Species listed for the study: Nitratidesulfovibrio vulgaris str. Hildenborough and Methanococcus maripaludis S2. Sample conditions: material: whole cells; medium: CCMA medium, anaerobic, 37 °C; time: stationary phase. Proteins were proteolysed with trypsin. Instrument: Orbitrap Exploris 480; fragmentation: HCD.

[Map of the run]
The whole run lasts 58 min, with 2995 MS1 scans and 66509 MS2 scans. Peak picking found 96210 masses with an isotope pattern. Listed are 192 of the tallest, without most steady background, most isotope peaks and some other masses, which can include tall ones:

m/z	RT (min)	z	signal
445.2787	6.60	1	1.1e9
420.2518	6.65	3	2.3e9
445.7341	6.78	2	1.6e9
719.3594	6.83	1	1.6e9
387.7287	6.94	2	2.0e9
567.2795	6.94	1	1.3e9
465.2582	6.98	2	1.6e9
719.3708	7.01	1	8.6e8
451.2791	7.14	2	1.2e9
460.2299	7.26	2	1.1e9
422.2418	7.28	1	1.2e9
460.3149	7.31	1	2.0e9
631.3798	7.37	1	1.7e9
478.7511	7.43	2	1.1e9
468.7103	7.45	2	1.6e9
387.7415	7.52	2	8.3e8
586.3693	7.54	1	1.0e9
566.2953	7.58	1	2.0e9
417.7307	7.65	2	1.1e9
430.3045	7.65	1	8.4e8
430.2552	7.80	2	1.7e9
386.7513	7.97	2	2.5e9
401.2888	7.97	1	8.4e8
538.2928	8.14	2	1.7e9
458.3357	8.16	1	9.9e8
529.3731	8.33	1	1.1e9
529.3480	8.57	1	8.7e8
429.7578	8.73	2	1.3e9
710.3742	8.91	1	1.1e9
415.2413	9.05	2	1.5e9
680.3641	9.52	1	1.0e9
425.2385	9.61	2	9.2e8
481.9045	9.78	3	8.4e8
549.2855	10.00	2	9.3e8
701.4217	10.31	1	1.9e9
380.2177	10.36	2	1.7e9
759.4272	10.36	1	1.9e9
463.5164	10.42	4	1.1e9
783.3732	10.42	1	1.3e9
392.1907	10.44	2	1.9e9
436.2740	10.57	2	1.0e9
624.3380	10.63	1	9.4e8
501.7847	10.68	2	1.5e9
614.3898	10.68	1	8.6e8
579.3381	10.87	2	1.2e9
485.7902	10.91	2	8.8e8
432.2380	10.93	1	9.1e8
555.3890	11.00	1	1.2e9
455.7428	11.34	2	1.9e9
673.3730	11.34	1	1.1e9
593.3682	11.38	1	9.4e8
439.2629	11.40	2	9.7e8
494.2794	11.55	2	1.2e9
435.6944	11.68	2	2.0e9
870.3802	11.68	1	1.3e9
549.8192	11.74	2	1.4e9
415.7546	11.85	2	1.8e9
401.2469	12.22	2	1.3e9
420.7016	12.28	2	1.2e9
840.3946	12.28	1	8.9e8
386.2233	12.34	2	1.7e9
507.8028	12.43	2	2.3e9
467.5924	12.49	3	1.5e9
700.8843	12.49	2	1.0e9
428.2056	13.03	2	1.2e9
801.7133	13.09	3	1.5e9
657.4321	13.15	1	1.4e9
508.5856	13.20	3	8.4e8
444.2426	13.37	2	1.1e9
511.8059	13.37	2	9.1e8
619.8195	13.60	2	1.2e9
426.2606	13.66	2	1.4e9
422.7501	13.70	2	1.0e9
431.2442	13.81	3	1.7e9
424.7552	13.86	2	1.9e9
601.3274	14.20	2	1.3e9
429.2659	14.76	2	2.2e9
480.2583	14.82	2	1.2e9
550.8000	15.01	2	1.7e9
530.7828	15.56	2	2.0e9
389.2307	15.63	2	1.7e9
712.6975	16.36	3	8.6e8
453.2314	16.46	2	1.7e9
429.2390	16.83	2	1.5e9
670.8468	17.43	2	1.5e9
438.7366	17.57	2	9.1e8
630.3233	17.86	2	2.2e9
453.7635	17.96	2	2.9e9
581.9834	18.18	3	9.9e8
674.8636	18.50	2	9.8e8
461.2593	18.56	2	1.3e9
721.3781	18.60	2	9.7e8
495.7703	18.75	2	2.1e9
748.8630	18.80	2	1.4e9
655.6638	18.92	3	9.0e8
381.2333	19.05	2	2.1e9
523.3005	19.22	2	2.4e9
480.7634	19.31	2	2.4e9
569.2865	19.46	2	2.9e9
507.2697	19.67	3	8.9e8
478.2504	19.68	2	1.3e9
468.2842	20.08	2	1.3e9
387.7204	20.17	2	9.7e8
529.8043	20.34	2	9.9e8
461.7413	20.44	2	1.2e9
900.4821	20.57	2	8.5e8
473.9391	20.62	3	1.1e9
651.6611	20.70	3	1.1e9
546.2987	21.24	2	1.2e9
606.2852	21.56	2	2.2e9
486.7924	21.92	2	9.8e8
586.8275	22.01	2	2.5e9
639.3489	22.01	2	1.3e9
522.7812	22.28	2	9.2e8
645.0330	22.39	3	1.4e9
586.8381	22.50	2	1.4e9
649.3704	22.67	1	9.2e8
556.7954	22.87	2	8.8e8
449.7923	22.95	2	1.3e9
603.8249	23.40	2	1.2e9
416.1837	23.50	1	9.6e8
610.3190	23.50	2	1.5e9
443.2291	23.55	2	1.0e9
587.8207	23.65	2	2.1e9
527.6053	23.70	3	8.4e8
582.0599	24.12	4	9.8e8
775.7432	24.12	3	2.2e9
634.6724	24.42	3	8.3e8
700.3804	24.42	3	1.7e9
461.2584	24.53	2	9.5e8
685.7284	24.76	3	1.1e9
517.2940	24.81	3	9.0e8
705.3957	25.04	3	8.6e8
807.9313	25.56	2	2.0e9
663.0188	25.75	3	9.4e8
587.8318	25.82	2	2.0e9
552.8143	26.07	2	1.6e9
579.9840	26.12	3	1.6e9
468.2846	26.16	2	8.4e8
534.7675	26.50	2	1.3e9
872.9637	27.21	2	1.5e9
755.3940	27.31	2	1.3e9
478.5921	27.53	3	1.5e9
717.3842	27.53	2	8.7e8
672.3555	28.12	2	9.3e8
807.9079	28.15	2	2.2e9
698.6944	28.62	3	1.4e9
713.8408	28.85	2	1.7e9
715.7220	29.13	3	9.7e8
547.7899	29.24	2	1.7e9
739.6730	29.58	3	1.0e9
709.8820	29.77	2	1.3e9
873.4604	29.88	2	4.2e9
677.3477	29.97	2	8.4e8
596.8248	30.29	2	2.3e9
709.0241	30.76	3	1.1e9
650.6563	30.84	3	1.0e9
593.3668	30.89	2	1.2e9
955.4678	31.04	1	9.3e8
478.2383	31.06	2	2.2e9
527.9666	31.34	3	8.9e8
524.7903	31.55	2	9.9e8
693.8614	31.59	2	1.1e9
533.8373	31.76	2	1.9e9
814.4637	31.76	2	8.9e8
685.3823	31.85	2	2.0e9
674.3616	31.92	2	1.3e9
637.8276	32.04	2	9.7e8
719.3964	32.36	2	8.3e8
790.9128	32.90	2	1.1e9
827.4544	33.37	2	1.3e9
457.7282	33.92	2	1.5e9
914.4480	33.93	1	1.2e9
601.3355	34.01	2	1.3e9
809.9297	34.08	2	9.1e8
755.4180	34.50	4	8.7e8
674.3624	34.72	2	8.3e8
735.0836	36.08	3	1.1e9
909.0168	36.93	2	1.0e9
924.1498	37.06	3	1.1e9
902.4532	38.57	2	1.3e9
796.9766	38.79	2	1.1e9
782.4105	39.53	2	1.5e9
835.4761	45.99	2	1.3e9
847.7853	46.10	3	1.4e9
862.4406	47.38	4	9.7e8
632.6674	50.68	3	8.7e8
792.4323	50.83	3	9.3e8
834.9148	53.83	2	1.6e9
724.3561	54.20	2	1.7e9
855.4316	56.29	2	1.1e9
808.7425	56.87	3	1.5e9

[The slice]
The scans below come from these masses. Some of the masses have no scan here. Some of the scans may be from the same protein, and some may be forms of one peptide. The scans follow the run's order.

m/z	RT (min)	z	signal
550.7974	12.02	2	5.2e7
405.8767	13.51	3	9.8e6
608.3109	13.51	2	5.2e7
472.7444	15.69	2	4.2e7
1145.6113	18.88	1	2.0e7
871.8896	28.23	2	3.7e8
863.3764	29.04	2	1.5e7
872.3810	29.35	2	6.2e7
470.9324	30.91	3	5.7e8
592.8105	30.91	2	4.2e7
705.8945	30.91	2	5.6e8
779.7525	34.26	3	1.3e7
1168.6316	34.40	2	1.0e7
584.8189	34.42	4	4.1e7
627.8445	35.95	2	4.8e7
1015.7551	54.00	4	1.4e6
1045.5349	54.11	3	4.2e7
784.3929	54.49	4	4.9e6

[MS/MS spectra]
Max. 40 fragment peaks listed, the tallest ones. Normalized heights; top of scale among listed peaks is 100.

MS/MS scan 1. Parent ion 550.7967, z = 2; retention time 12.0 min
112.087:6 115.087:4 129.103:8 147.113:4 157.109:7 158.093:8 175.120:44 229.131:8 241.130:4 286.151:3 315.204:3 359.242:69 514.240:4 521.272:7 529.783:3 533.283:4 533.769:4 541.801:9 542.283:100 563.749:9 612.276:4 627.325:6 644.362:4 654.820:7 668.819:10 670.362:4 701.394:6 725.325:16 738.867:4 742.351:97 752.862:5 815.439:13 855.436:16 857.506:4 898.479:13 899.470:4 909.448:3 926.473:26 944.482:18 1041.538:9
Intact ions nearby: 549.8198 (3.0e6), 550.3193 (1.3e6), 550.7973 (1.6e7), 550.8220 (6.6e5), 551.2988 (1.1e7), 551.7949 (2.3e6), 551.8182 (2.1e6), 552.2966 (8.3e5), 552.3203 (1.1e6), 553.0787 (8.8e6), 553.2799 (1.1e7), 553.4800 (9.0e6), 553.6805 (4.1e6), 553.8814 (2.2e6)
Possible identities:
1. RENGGIDLAR | confident
Interpreted peaks: y1 +R (175.12), y3 +LA (359.24), y7 (701.39), y8 +N (815.44), y9 +E (944.48), b2 +RE (286.15), b5 +NGG (514.24), b6 +I (627.33), b7 +D (742.35), b8 +L (855.44), b9 +A (926.47), y1-H2O (157.11), y1-NH3 (158.09), y2-NH3 (229.13), b7-NH3 (725.33), b9-NH3 (909.45), a9 (898.48), p-NH3^2+ (542.28), imm(R-NH3) (112.09)

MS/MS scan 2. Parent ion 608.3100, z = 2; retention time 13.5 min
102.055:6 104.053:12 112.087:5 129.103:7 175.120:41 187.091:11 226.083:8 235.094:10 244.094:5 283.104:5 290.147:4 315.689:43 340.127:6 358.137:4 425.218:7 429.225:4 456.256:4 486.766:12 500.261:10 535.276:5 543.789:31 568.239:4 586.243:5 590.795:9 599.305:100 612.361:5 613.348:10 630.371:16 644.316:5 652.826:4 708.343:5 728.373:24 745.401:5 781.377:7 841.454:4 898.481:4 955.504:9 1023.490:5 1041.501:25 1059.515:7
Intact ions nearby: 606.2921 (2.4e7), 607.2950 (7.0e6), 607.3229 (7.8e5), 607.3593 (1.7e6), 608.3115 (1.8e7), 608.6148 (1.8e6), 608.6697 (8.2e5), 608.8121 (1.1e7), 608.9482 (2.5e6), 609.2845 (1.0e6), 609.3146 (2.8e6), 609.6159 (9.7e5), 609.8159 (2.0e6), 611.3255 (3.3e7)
Possible identities:
1. ENGGIDLARDR | confident
Interpreted peaks: y1 +R (175.12), y2 +D (290.15), y5 +LAR (630.37), y5^2+ (315.69), y6 +D (745.40), y9^2+ +GGI (486.77), y10^2+ +N (543.79), b2 +EN (244.09), b4 +GG (358.14), b6 +ID (586.24), b10 (1041.50), y3-NH3 (429.23), y4-NH3 (500.26), y5-H2O (612.36), y5-NH3 (613.35), y6-NH3 (728.37), y7-NH3 (841.45), y8-NH3 (898.48), y9-NH3 (955.50), y10-NH3^2+ (535.28), b2-H2O (226.08), b3-H2O (283.10), b4-H2O (340.13), b6-H2O (568.24), b10-H2O (1023.49), a1 (102.06), p-H2O^2+ (599.31), int. DLAR (456.26), imm(R-NH3) (112.09)

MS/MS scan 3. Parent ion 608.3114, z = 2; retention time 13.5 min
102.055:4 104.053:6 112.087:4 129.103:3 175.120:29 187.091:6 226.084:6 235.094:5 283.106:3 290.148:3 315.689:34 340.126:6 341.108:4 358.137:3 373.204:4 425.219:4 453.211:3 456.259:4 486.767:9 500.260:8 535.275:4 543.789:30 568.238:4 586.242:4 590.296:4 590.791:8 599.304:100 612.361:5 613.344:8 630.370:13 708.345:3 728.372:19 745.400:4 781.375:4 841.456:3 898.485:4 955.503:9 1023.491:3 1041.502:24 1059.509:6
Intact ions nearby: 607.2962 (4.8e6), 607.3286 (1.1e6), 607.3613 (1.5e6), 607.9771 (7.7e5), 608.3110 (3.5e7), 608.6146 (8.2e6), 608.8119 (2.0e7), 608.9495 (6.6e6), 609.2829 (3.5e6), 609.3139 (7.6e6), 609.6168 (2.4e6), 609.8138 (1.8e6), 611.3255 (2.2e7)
Same precursor as scan 2 and at about the same time. The peaks in common include that scan's b10, y1, y2, y5, y5^2+, y6, y9^2+ and y10^2+.
Possible identities:
1. ENGGIDLARDR | confident
Interpreted peaks: y1 +R (175.12), y2 +D (290.15), y5 +LAR (630.37), y5^2+ (315.69), y6 +D (745.40), y6^2+ (373.20), y9^2+ +GGI (486.77), y10^2+ +N (543.79), b4 (358.14), b10 (1041.50), y4-NH3 (500.26), y5-H2O (612.36), y5-NH3 (613.34), y6-NH3 (728.37), y7-NH3 (841.46), y8-NH3 (898.49), y9-NH3 (955.50), y10-NH3^2+ (535.28), b2-H2O (226.08), b3-H2O (283.11), b4-H2O (340.13), b4-NH3 (341.11), b5-H2O (453.21), b6-H2O (568.24), b10-H2O (1023.49), a1 (102.06), p-H2O^2+ (599.30), int. DLAR (456.26), imm(R-NH3) (112.09)

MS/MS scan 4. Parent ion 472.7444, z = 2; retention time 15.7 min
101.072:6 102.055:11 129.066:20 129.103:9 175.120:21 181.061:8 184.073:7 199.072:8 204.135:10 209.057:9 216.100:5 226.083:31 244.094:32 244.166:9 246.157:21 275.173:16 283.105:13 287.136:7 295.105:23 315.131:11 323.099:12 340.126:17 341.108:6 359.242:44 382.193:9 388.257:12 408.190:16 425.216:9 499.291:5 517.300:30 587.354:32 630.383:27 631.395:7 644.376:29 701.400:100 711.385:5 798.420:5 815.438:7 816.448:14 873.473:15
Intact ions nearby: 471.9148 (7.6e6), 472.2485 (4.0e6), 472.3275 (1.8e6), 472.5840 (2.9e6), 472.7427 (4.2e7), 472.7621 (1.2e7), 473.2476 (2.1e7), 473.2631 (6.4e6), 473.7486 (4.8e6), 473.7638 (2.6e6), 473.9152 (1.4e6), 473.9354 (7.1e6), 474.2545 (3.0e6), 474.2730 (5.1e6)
Against scan 1, the neutral mass is about 156.10 Da lighter. Recurring here: that scan's y1, y3, y7 and y8.
Possible identities:
1. ENGGIDLAR | confident
Interpreted peaks: y1 +R (175.12), y2 +A (246.16), y3 +L (359.24), y5 +ID (587.35), y6 +G (644.38), y7 +G (701.40), y8 +N (815.44), b2 +EN (244.09), y8-NH3 (798.42), b2-H2O (226.08), b3-H2O (283.11), b4-H2O (340.13), b4-NH3 (341.11), a1 (102.06), a2 (216.10)

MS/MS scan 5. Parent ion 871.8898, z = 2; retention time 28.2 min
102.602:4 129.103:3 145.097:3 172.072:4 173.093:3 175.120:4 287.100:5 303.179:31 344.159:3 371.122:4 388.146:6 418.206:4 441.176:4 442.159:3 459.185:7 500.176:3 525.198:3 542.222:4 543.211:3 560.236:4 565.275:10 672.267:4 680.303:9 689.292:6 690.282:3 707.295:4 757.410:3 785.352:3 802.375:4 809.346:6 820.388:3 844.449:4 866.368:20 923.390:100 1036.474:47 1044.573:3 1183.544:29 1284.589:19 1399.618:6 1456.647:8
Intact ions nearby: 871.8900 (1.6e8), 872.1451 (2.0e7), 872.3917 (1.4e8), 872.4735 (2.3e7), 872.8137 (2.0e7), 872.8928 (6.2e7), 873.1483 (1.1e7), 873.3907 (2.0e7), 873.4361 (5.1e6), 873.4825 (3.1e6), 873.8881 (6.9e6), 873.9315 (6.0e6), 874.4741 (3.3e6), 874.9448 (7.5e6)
Possible identities:
1. ATNGDTFLGGEDFDQR | confident
Interpreted peaks: y1 +R (175.12), y2 +Q (303.18), y3 +D (418.21), y4 +F (565.28), y5 +D (680.30), y6 +E (809.35), y7 +G (866.37), y8 +G (923.39), y9 +L (1036.47), y10 +F (1183.54), y11 +T (1284.59), y12 +D (1399.62), y13 +G (1456.65), b2 +AT (173.09), b4 +NG (344.16), b5 +D (459.19), b6 +T (560.24), b8 +FL (820.39), b5-H2O (441.18), b5-NH3 (442.16), b6-H2O (542.22), b6-NH3 (543.21), b7-H2O (689.29), b7-NH3 (690.28), b8-H2O (802.38), a2 (145.10), int. NG (172.07), int. NGD (287.10), int. TNGD (388.15)

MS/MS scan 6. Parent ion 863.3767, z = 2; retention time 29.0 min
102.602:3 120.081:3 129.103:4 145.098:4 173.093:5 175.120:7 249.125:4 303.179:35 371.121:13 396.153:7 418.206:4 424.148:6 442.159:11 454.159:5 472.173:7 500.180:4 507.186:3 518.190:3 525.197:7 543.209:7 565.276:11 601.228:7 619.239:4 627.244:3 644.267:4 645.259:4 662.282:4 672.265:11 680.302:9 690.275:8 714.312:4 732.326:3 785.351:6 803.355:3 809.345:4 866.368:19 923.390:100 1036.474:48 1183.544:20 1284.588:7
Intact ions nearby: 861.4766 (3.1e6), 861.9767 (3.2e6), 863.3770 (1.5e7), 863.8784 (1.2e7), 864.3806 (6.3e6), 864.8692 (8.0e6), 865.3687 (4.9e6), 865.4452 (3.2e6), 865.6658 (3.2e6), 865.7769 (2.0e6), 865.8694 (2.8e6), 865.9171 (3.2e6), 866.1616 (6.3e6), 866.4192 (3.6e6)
Compared with scan 5, the neutral mass is about 17.03 Da lighter. Recurring here: that scan's y4, y5, y6, y7, y8, y9, y10 and y11. Shifted by that mass: scan 5's b5 to 442.16, b6 to 543.21, b8 to 803.36.
Possible identities:
1. ATN[-17.0265]GDTFLGGEDFDQR | leaning
Interpreted peaks: y1 +R (175.12), y2 +Q (303.18), y3 +D (418.21), y4 +F (565.28), y5 +D (680.30), y6 +E (809.35), y7 +G (866.37), y8 +G (923.39), y9 +L (1036.47), y10 +F (1183.54), y11 +T (1284.59), b2 +AT (173.09), b5 +N[-17.0265]GD (442.16), b6 +T (543.21), b7 +F (690.28), b8 +L (803.36), b5-H2O (424.15), b6-H2O (525.20), b7-H2O (672.27), b8-H2O (785.35), a2 (145.10), a7 (662.28), int. TF (249.13), int. TN[-17.0265]GD (371.12), imm(F) (120.08)

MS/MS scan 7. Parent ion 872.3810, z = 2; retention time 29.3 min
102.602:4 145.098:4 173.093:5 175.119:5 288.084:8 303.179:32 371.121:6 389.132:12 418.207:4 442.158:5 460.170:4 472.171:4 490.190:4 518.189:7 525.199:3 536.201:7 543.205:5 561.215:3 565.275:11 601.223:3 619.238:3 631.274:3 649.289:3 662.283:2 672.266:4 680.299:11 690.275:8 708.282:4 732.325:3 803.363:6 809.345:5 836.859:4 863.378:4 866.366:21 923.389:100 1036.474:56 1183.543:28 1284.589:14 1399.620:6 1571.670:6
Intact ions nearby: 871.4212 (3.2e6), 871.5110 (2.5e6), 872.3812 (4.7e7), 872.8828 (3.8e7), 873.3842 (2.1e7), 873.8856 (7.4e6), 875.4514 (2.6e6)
Against scan 5, this peptide measures about 0.98 Da heavier. The peaks in common include that scan's y5, y6, y7, y8, y9, y10, y11 and y12. Moved by the same mass: scan 5's b5 to 460.17, b6 to 561.22.
Possible identities:
1. ATN[+0.9840]GDTFLGGEDFDQR | confident
Interpreted peaks: y1 +R (175.12), y2 +Q (303.18), y3 +D (418.21), y4 +F (565.28), y5 +D (680.30), y6 +E (809.35), y7 +G (866.37), y8 +G (923.39), y9 +L (1036.47), y10 +F (1183.54), y11 +T (1284.59), y12 +D (1399.62), y14 +N[+0.9840]G (1571.67), y15^2+ +T (836.86), b2 +AT (173.09), b5 +N[+0.9840]GD (460.17), b6 +T (561.22), b7 +F (708.28), b5-H2O (442.16), b6-H2O (543.21), b7-H2O (690.28), b8-H2O (803.36), a2 (145.10), p-H2O^2+ (863.38), int. N[+0.9840]GD (288.08), int. TN[+0.9840]GD (389.13)

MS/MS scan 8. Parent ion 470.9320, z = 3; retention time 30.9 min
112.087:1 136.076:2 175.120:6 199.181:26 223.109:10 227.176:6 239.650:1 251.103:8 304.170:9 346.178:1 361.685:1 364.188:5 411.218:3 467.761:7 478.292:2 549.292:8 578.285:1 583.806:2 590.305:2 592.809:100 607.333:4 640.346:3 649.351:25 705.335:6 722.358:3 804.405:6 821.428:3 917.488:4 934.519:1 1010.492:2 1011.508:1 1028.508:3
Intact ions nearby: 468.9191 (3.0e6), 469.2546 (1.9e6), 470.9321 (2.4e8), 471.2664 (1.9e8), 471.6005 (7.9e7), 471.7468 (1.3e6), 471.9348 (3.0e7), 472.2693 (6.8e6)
Possible identities:
1. IISYLVDEFRR | confident
Interpreted peaks: y1 +R (175.12), y3 +FR (478.29), y3^2+ (239.65), y4 +E (607.33), y4^2+ (304.17), y5 +D (722.36), y5^2+ (361.69), y6 +V (821.43), y6^2+ (411.22), y7 +L (934.52), y7^2+ (467.76), y8^2+ +Y (549.29), y9^2+ +S (592.81), y10^2+ +I (649.35), b2 +II (227.18), y4-NH3 (590.31), y5-NH3 (705.34), y6-NH3 (804.41), y7-NH3 (917.49), y9-H2O^2+ (583.81), y10-H2O^2+ (640.35), a2 (199.18), int. SY-CO (223.11), int. SY (251.10), int. ISY-H2O (346.18), int. ISY (364.19), imm(R-NH3) (112.09), imm(Y) (136.08)

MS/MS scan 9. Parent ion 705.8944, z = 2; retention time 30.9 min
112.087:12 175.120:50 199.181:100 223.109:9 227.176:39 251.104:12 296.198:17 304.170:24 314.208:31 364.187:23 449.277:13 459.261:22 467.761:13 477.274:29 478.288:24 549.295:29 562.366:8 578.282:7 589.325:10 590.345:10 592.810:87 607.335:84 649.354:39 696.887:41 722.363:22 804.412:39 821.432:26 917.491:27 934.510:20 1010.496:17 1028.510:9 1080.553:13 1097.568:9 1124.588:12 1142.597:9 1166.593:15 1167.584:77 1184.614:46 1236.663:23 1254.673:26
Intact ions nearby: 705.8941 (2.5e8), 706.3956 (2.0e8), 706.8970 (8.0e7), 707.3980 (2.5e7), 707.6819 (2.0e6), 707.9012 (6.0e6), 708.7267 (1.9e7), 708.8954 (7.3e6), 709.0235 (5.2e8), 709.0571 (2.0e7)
Same neutral mass as scan 8, in a different charge state and at about the same time. Recurring here: scan 8's y4, y5, y6, y7, y7^2+, y8^2+, y9^2+ and y10^2+.
Possible identities:
1. IISYLVDEFRR | confident
Interpreted peaks: y1 +R (175.12), y3 +FR (478.29), y4 +E (607.34), y5 +D (722.36), y6 +V (821.43), y7 +L (934.51), y7^2+ (467.76), y8 +Y (1097.57), y8^2+ (549.30), y9 +S (1184.61), y9^2+ (592.81), y10^2+ +I (649.35), b2 +II (227.18), b3 +S (314.21), b4 +Y (477.27), b10 (1236.66), y4-H2O (589.33), y6-NH3 (804.41), y7-NH3 (917.49), y9-H2O (1166.59), y9-NH3 (1167.58), b3-H2O (296.20), b4-H2O (459.26), a2 (199.18), a4 (449.28), p-H2O^2+ (696.89), int. SY-CO (223.11), int. SY (251.10), int. ISY (364.19), imm(R-NH3) (112.09)

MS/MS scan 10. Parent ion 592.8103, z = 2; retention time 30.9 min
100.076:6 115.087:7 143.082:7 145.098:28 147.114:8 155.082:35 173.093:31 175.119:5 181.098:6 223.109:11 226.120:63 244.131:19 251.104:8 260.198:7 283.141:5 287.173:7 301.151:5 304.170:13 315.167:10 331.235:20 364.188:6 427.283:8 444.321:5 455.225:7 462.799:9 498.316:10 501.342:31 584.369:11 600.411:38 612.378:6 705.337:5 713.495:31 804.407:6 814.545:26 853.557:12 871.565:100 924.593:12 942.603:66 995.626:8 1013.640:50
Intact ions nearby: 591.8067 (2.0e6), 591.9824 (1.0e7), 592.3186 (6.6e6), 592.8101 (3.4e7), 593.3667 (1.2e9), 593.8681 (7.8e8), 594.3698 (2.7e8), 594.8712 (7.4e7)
Possible identities:
1. SYLVDEFRR | tentative
Interpreted peaks: y1 +R (175.12), y4^2+ +EFR (304.17), b2 +SY (251.10), b3 +L (364.19), y5-NH3 (705.34), y6-NH3 (804.41), a2 (223.11)

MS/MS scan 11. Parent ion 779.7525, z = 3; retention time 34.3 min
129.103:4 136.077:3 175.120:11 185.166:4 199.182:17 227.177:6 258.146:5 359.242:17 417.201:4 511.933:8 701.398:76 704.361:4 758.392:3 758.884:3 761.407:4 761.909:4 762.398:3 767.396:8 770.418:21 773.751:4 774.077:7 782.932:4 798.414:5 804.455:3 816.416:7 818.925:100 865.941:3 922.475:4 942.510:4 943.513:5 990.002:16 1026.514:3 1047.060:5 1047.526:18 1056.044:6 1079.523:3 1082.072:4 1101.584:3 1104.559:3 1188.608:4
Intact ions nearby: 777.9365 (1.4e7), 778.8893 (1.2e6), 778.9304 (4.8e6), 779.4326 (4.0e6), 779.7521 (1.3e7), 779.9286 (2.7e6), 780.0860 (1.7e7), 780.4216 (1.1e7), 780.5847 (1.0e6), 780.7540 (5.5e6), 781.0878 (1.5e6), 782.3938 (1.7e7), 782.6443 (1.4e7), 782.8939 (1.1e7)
Relative to scan 9, this peptide measures about 926.46 Da heavier. Recurring here: scan 9's b2 and y1. Shifted by that mass, divided by the ion's charge: scan 9's y9^2+ to 1056.04 (y18^2+ here).
Possible identities:
1. IISYLVDEFRREN[+0.9840]GGIDLAR | fairly confident
Interpreted peaks: y1 +R (175.12), y3 +LA (359.24), y7 (701.40), y13^2+ (767.40), y18^2+ (1056.04), y18^3+ (704.36), b2 +II (227.18), b7 (804.46), b12^2+ (761.41), b13^2+ +N[+0.9840] (818.93), b17^2+ (990.00), b19^2+ +LA (1082.07), y8-H2O (798.41), y13-H2O^2+ (758.39), y13-NH3^2+ (758.88), y16-NH3^2+ (922.48), y18-NH3^2+ (1047.53), a2 (199.18), p-H2O^3+ (773.75), p-NH3^3+ (774.08), imm(Y) (136.08), b12^2+ isotope (761.91)

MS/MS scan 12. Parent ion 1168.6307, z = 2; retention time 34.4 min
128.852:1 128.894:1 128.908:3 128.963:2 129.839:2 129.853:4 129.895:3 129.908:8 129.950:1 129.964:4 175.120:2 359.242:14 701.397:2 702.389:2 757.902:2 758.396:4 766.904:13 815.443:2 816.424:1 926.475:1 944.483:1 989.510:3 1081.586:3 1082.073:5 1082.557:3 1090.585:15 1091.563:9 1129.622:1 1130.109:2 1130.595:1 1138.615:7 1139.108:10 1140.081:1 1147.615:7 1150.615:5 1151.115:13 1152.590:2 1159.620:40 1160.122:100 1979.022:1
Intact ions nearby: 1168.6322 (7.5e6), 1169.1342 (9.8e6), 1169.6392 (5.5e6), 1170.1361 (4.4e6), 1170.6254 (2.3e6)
Compared with scan 11, the neutral mass is about 0.99 Da lighter. Shared peaks include that scan's y1, y3 and y7. Moved by the same mass, divided by the ion's charge: scan 11's b17^2+ to 989.51, y13^2+ to 766.90.
Possible identities:
1. IISYLVDEFRRENGGIDLAR | fairly confident
Interpreted peaks: y1 +R (175.12), y3 +LA (359.24), y7 (701.40), y8 +N (815.44), y9 +E (944.48), y13^2+ (766.90), b17^2+ (989.51), y9-H2O (926.48), y13-H2O^2+ (757.90), y13-NH3^2+ (758.40), p-H2O^2+ (1159.62), p-NH3^2+ (1160.12)

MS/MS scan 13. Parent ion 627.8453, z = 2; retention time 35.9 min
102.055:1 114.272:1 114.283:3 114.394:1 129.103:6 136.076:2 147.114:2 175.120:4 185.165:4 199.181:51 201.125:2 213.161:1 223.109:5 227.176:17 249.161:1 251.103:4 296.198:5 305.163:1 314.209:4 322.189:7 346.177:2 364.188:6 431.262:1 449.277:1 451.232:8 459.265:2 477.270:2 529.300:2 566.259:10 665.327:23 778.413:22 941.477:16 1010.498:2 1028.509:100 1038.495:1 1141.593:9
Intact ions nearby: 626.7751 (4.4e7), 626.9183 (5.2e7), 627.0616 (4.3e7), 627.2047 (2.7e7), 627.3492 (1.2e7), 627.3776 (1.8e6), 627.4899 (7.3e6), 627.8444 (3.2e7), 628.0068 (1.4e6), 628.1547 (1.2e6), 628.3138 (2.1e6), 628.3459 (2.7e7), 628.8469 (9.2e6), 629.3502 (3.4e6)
Compared with scan 8, this peptide measures about 156.10 Da lighter. Shared peaks include that scan's b2 and y1. Shifted by that mass: scan 8's y3 to 322.19 (y2 here), y4 to 451.23 (y3 here), y5 to 566.26 (y4 here), y6 to 665.33 (y5 here), y7 to 778.41 (y6 here).
Possible identities:
1. IISYLVDEFR | confident
Interpreted peaks: y1 +R (175.12), y2 +F (322.19), y3 +E (451.23), y4 +D (566.26), y5 +V (665.33), y6 +L (778.41), y7 +Y (941.48), y8 +S (1028.51), y9 +I (1141.59), b2 +II (227.18), b3 +S (314.21), b4 +Y (477.27), y2-NH3 (305.16), y8-H2O (1010.50), b3-H2O (296.20), b4-H2O (459.27), a2 (199.18), a4 (449.28), int. LV-CO (185.17), int. IS (201.13), int. LV (213.16), int. SY-CO (223.11), int. SY (251.10), int. ISY-H2O (346.18), int. ISY (364.19), imm(E) (102.06), imm(Y) (136.08)

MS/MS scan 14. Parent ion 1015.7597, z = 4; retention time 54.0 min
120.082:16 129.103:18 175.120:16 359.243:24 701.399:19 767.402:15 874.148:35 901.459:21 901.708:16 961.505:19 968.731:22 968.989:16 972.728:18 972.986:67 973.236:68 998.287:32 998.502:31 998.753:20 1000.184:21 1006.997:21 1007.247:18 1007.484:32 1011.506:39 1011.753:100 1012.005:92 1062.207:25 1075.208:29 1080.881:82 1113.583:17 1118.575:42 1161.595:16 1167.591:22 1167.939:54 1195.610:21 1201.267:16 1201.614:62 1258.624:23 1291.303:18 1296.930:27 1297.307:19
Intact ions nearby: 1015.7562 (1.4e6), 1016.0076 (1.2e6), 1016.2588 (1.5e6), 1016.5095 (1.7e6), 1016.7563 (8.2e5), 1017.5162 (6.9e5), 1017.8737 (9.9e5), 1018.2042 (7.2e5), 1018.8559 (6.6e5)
Compared with scan 12, the neutral mass is about 1723.76 Da heavier. Recurring here: that scan's y1, y3 and y7.
Possible identities:
1. ATNGDTFLGGEDFDQRIISYLVDEFRRENGGIDLAR | fairly confident
Interpreted peaks: y1 +R (175.12), y3 +LA (359.24), y7 (701.40), y22^3+ (874.15), y24^3+ +FD (961.51), y28^3+ (1080.88), y29^3+ +L (1118.58), y30^3+ +F (1167.59), y31^3+ +T (1201.27), y33^3+ +GD (1258.62), p-NH3^4+ (1011.51), imm(F) (120.08), p-NH3^4+ isotope (1011.75), p-NH3^4+ 2nd isotope (1012.01)

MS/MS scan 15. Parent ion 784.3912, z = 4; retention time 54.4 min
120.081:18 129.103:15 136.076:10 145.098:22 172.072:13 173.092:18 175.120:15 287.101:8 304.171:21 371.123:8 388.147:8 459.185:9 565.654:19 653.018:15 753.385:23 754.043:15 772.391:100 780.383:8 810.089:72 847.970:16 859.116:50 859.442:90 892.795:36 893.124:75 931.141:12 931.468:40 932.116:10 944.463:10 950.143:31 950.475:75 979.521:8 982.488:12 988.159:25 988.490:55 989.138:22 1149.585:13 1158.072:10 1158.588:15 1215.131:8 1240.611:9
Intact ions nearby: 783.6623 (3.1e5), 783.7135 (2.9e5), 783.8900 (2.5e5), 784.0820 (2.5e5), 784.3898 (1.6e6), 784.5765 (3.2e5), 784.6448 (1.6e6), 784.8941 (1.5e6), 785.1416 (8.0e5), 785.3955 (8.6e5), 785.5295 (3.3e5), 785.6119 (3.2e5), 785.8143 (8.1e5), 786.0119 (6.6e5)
Against scan 14, this peptide measures about 925.47 Da lighter. The peaks in common include that scan's y1. Moved by the same mass, divided by the ion's charge: that scan's y22^3+ to 565.65 (y13^3+ here), y24^3+ to 653.02 (y15^3+ here), y28^3+ to 772.39 (y19^3+ here), y29^3+ to 810.09 (y20^3+ here), y30^3+ to 859.12 (y21^3+ here).
Possible identities:
1. ATNGDTFLGGEDFDQRIISYLVDEFRR | fairly confident
Interpreted peaks: y1 +R (175.12), y4^2+ +EFR (304.17), y13^2+ (847.97), y13^3+ (565.65), y15^3+ +FD (653.02), y18^3+ +GED (753.39), y19^2+ +G (1158.07), y19^3+ (772.39), y20^3+ +L (810.09), y21^3+ +F (859.12), y22^3+ +T (892.80), y23^3+ +D (931.14), y24^3+ +G (950.14), y25^3+ +N (988.16), b2 +AT (173.09), b5 +NGD (459.19), y19-NH3^2+ (1149.59), a2 (145.10), int. NG (172.07), int. NGD (287.10), int. TNGD (388.15), imm(F) (120.08), imm(Y) (136.08), y22^3+ isotope (893.12), y24^3+ isotope (950.48), y25^3+ isotope (988.49)

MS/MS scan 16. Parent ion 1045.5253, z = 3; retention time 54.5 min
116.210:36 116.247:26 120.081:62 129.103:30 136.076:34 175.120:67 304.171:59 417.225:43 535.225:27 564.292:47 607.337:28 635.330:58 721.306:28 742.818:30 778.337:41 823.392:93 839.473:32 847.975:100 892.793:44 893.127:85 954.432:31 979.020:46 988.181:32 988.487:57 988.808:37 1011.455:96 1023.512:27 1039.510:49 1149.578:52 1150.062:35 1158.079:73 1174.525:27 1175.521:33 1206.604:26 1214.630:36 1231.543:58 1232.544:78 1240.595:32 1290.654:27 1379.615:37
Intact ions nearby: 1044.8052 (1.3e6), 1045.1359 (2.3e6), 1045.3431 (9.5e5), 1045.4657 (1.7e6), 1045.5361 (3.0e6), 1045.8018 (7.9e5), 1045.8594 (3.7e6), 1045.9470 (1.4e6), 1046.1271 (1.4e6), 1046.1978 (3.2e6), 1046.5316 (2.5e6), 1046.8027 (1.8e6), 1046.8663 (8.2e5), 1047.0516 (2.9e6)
The same neutral mass as scan 15, at another charge and at about the same time. Recurring here: that scan's y1, y4^2+, y13^2+ and y19^2+.
Possible identities:
1. ATNGDTFLGGEDFDQRIISYLVDEFRR | tentative
Interpreted peaks: y1 +R (175.12), y4 +EFR (607.34), y4^2+ (304.17), y13^2+ (847.98), y15^2+ +FD (979.02), y19^2+ (1158.08), y20^2+ +L (1214.63), p-H2O^3+ (1039.51), imm(F) (120.08), imm(Y) (136.08)
Looks chimeric with: DGHGPAWGNSLFEDAAEFGYGMGMAFNQR (3+, m/z 1044.79): y3 (417.23), b6 (535.23), y4 (564.29), y5 (635.33), b7 (721.31), y7 (823.39), y8 (954.43), y9 (1011.46), y10 (1174.53), y11 (1231.54)

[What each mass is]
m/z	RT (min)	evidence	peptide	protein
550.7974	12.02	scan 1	RENGGIDLAR	dnaK
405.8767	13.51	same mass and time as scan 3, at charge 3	ENGGIDLARDR	dnaK
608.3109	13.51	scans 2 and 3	ENGGIDLARDR	dnaK
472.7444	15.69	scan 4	ENGGIDLAR	dnaK
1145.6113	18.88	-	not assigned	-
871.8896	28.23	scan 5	ATNGDTFLGGEDFDQR	dnaK
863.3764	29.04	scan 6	ATN[-17.0265]GDTFLGGEDFDQR (uncertain)	dnaK, if the peptide is right
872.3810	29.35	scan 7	ATN[+0.9840]GDTFLGGEDFDQR	dnaK
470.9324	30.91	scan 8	IISYLVDEFRR	dnaK
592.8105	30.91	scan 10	SYLVDEFRR (uncertain)	dnaK, if the peptide is right
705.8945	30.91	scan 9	IISYLVDEFRR	dnaK
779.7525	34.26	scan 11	IISYLVDEFRREN[+0.9840]GGIDLAR	dnaK
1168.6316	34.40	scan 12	IISYLVDEFRRENGGIDLAR	dnaK
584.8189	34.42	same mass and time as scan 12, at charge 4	IISYLVDEFRRENGGIDLAR	dnaK
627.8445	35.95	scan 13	IISYLVDEFR	dnaK
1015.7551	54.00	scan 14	ATNGDTFLGGEDFDQRIISYLVDEFRRENGGIDLAR	dnaK
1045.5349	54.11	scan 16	ATNGDTFLGGEDFDQRIISYLVDEFRR (uncertain)	dnaK, if the peptide is right
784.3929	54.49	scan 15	ATNGDTFLGGEDFDQRIISYLVDEFRR	dnaK

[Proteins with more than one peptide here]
- Scans 1, 2, 3, 4, 5, 7, 8, 9, 11, 12, 13, 14 and 15: 9 peptides of Chaperone protein DnaK (dnaK, Q72DW8, Nitratidesulfovibrio vulgaris). These scans cover residues 214-251 of its 636 residues. Scans 6, 10 and 16 may belong here too.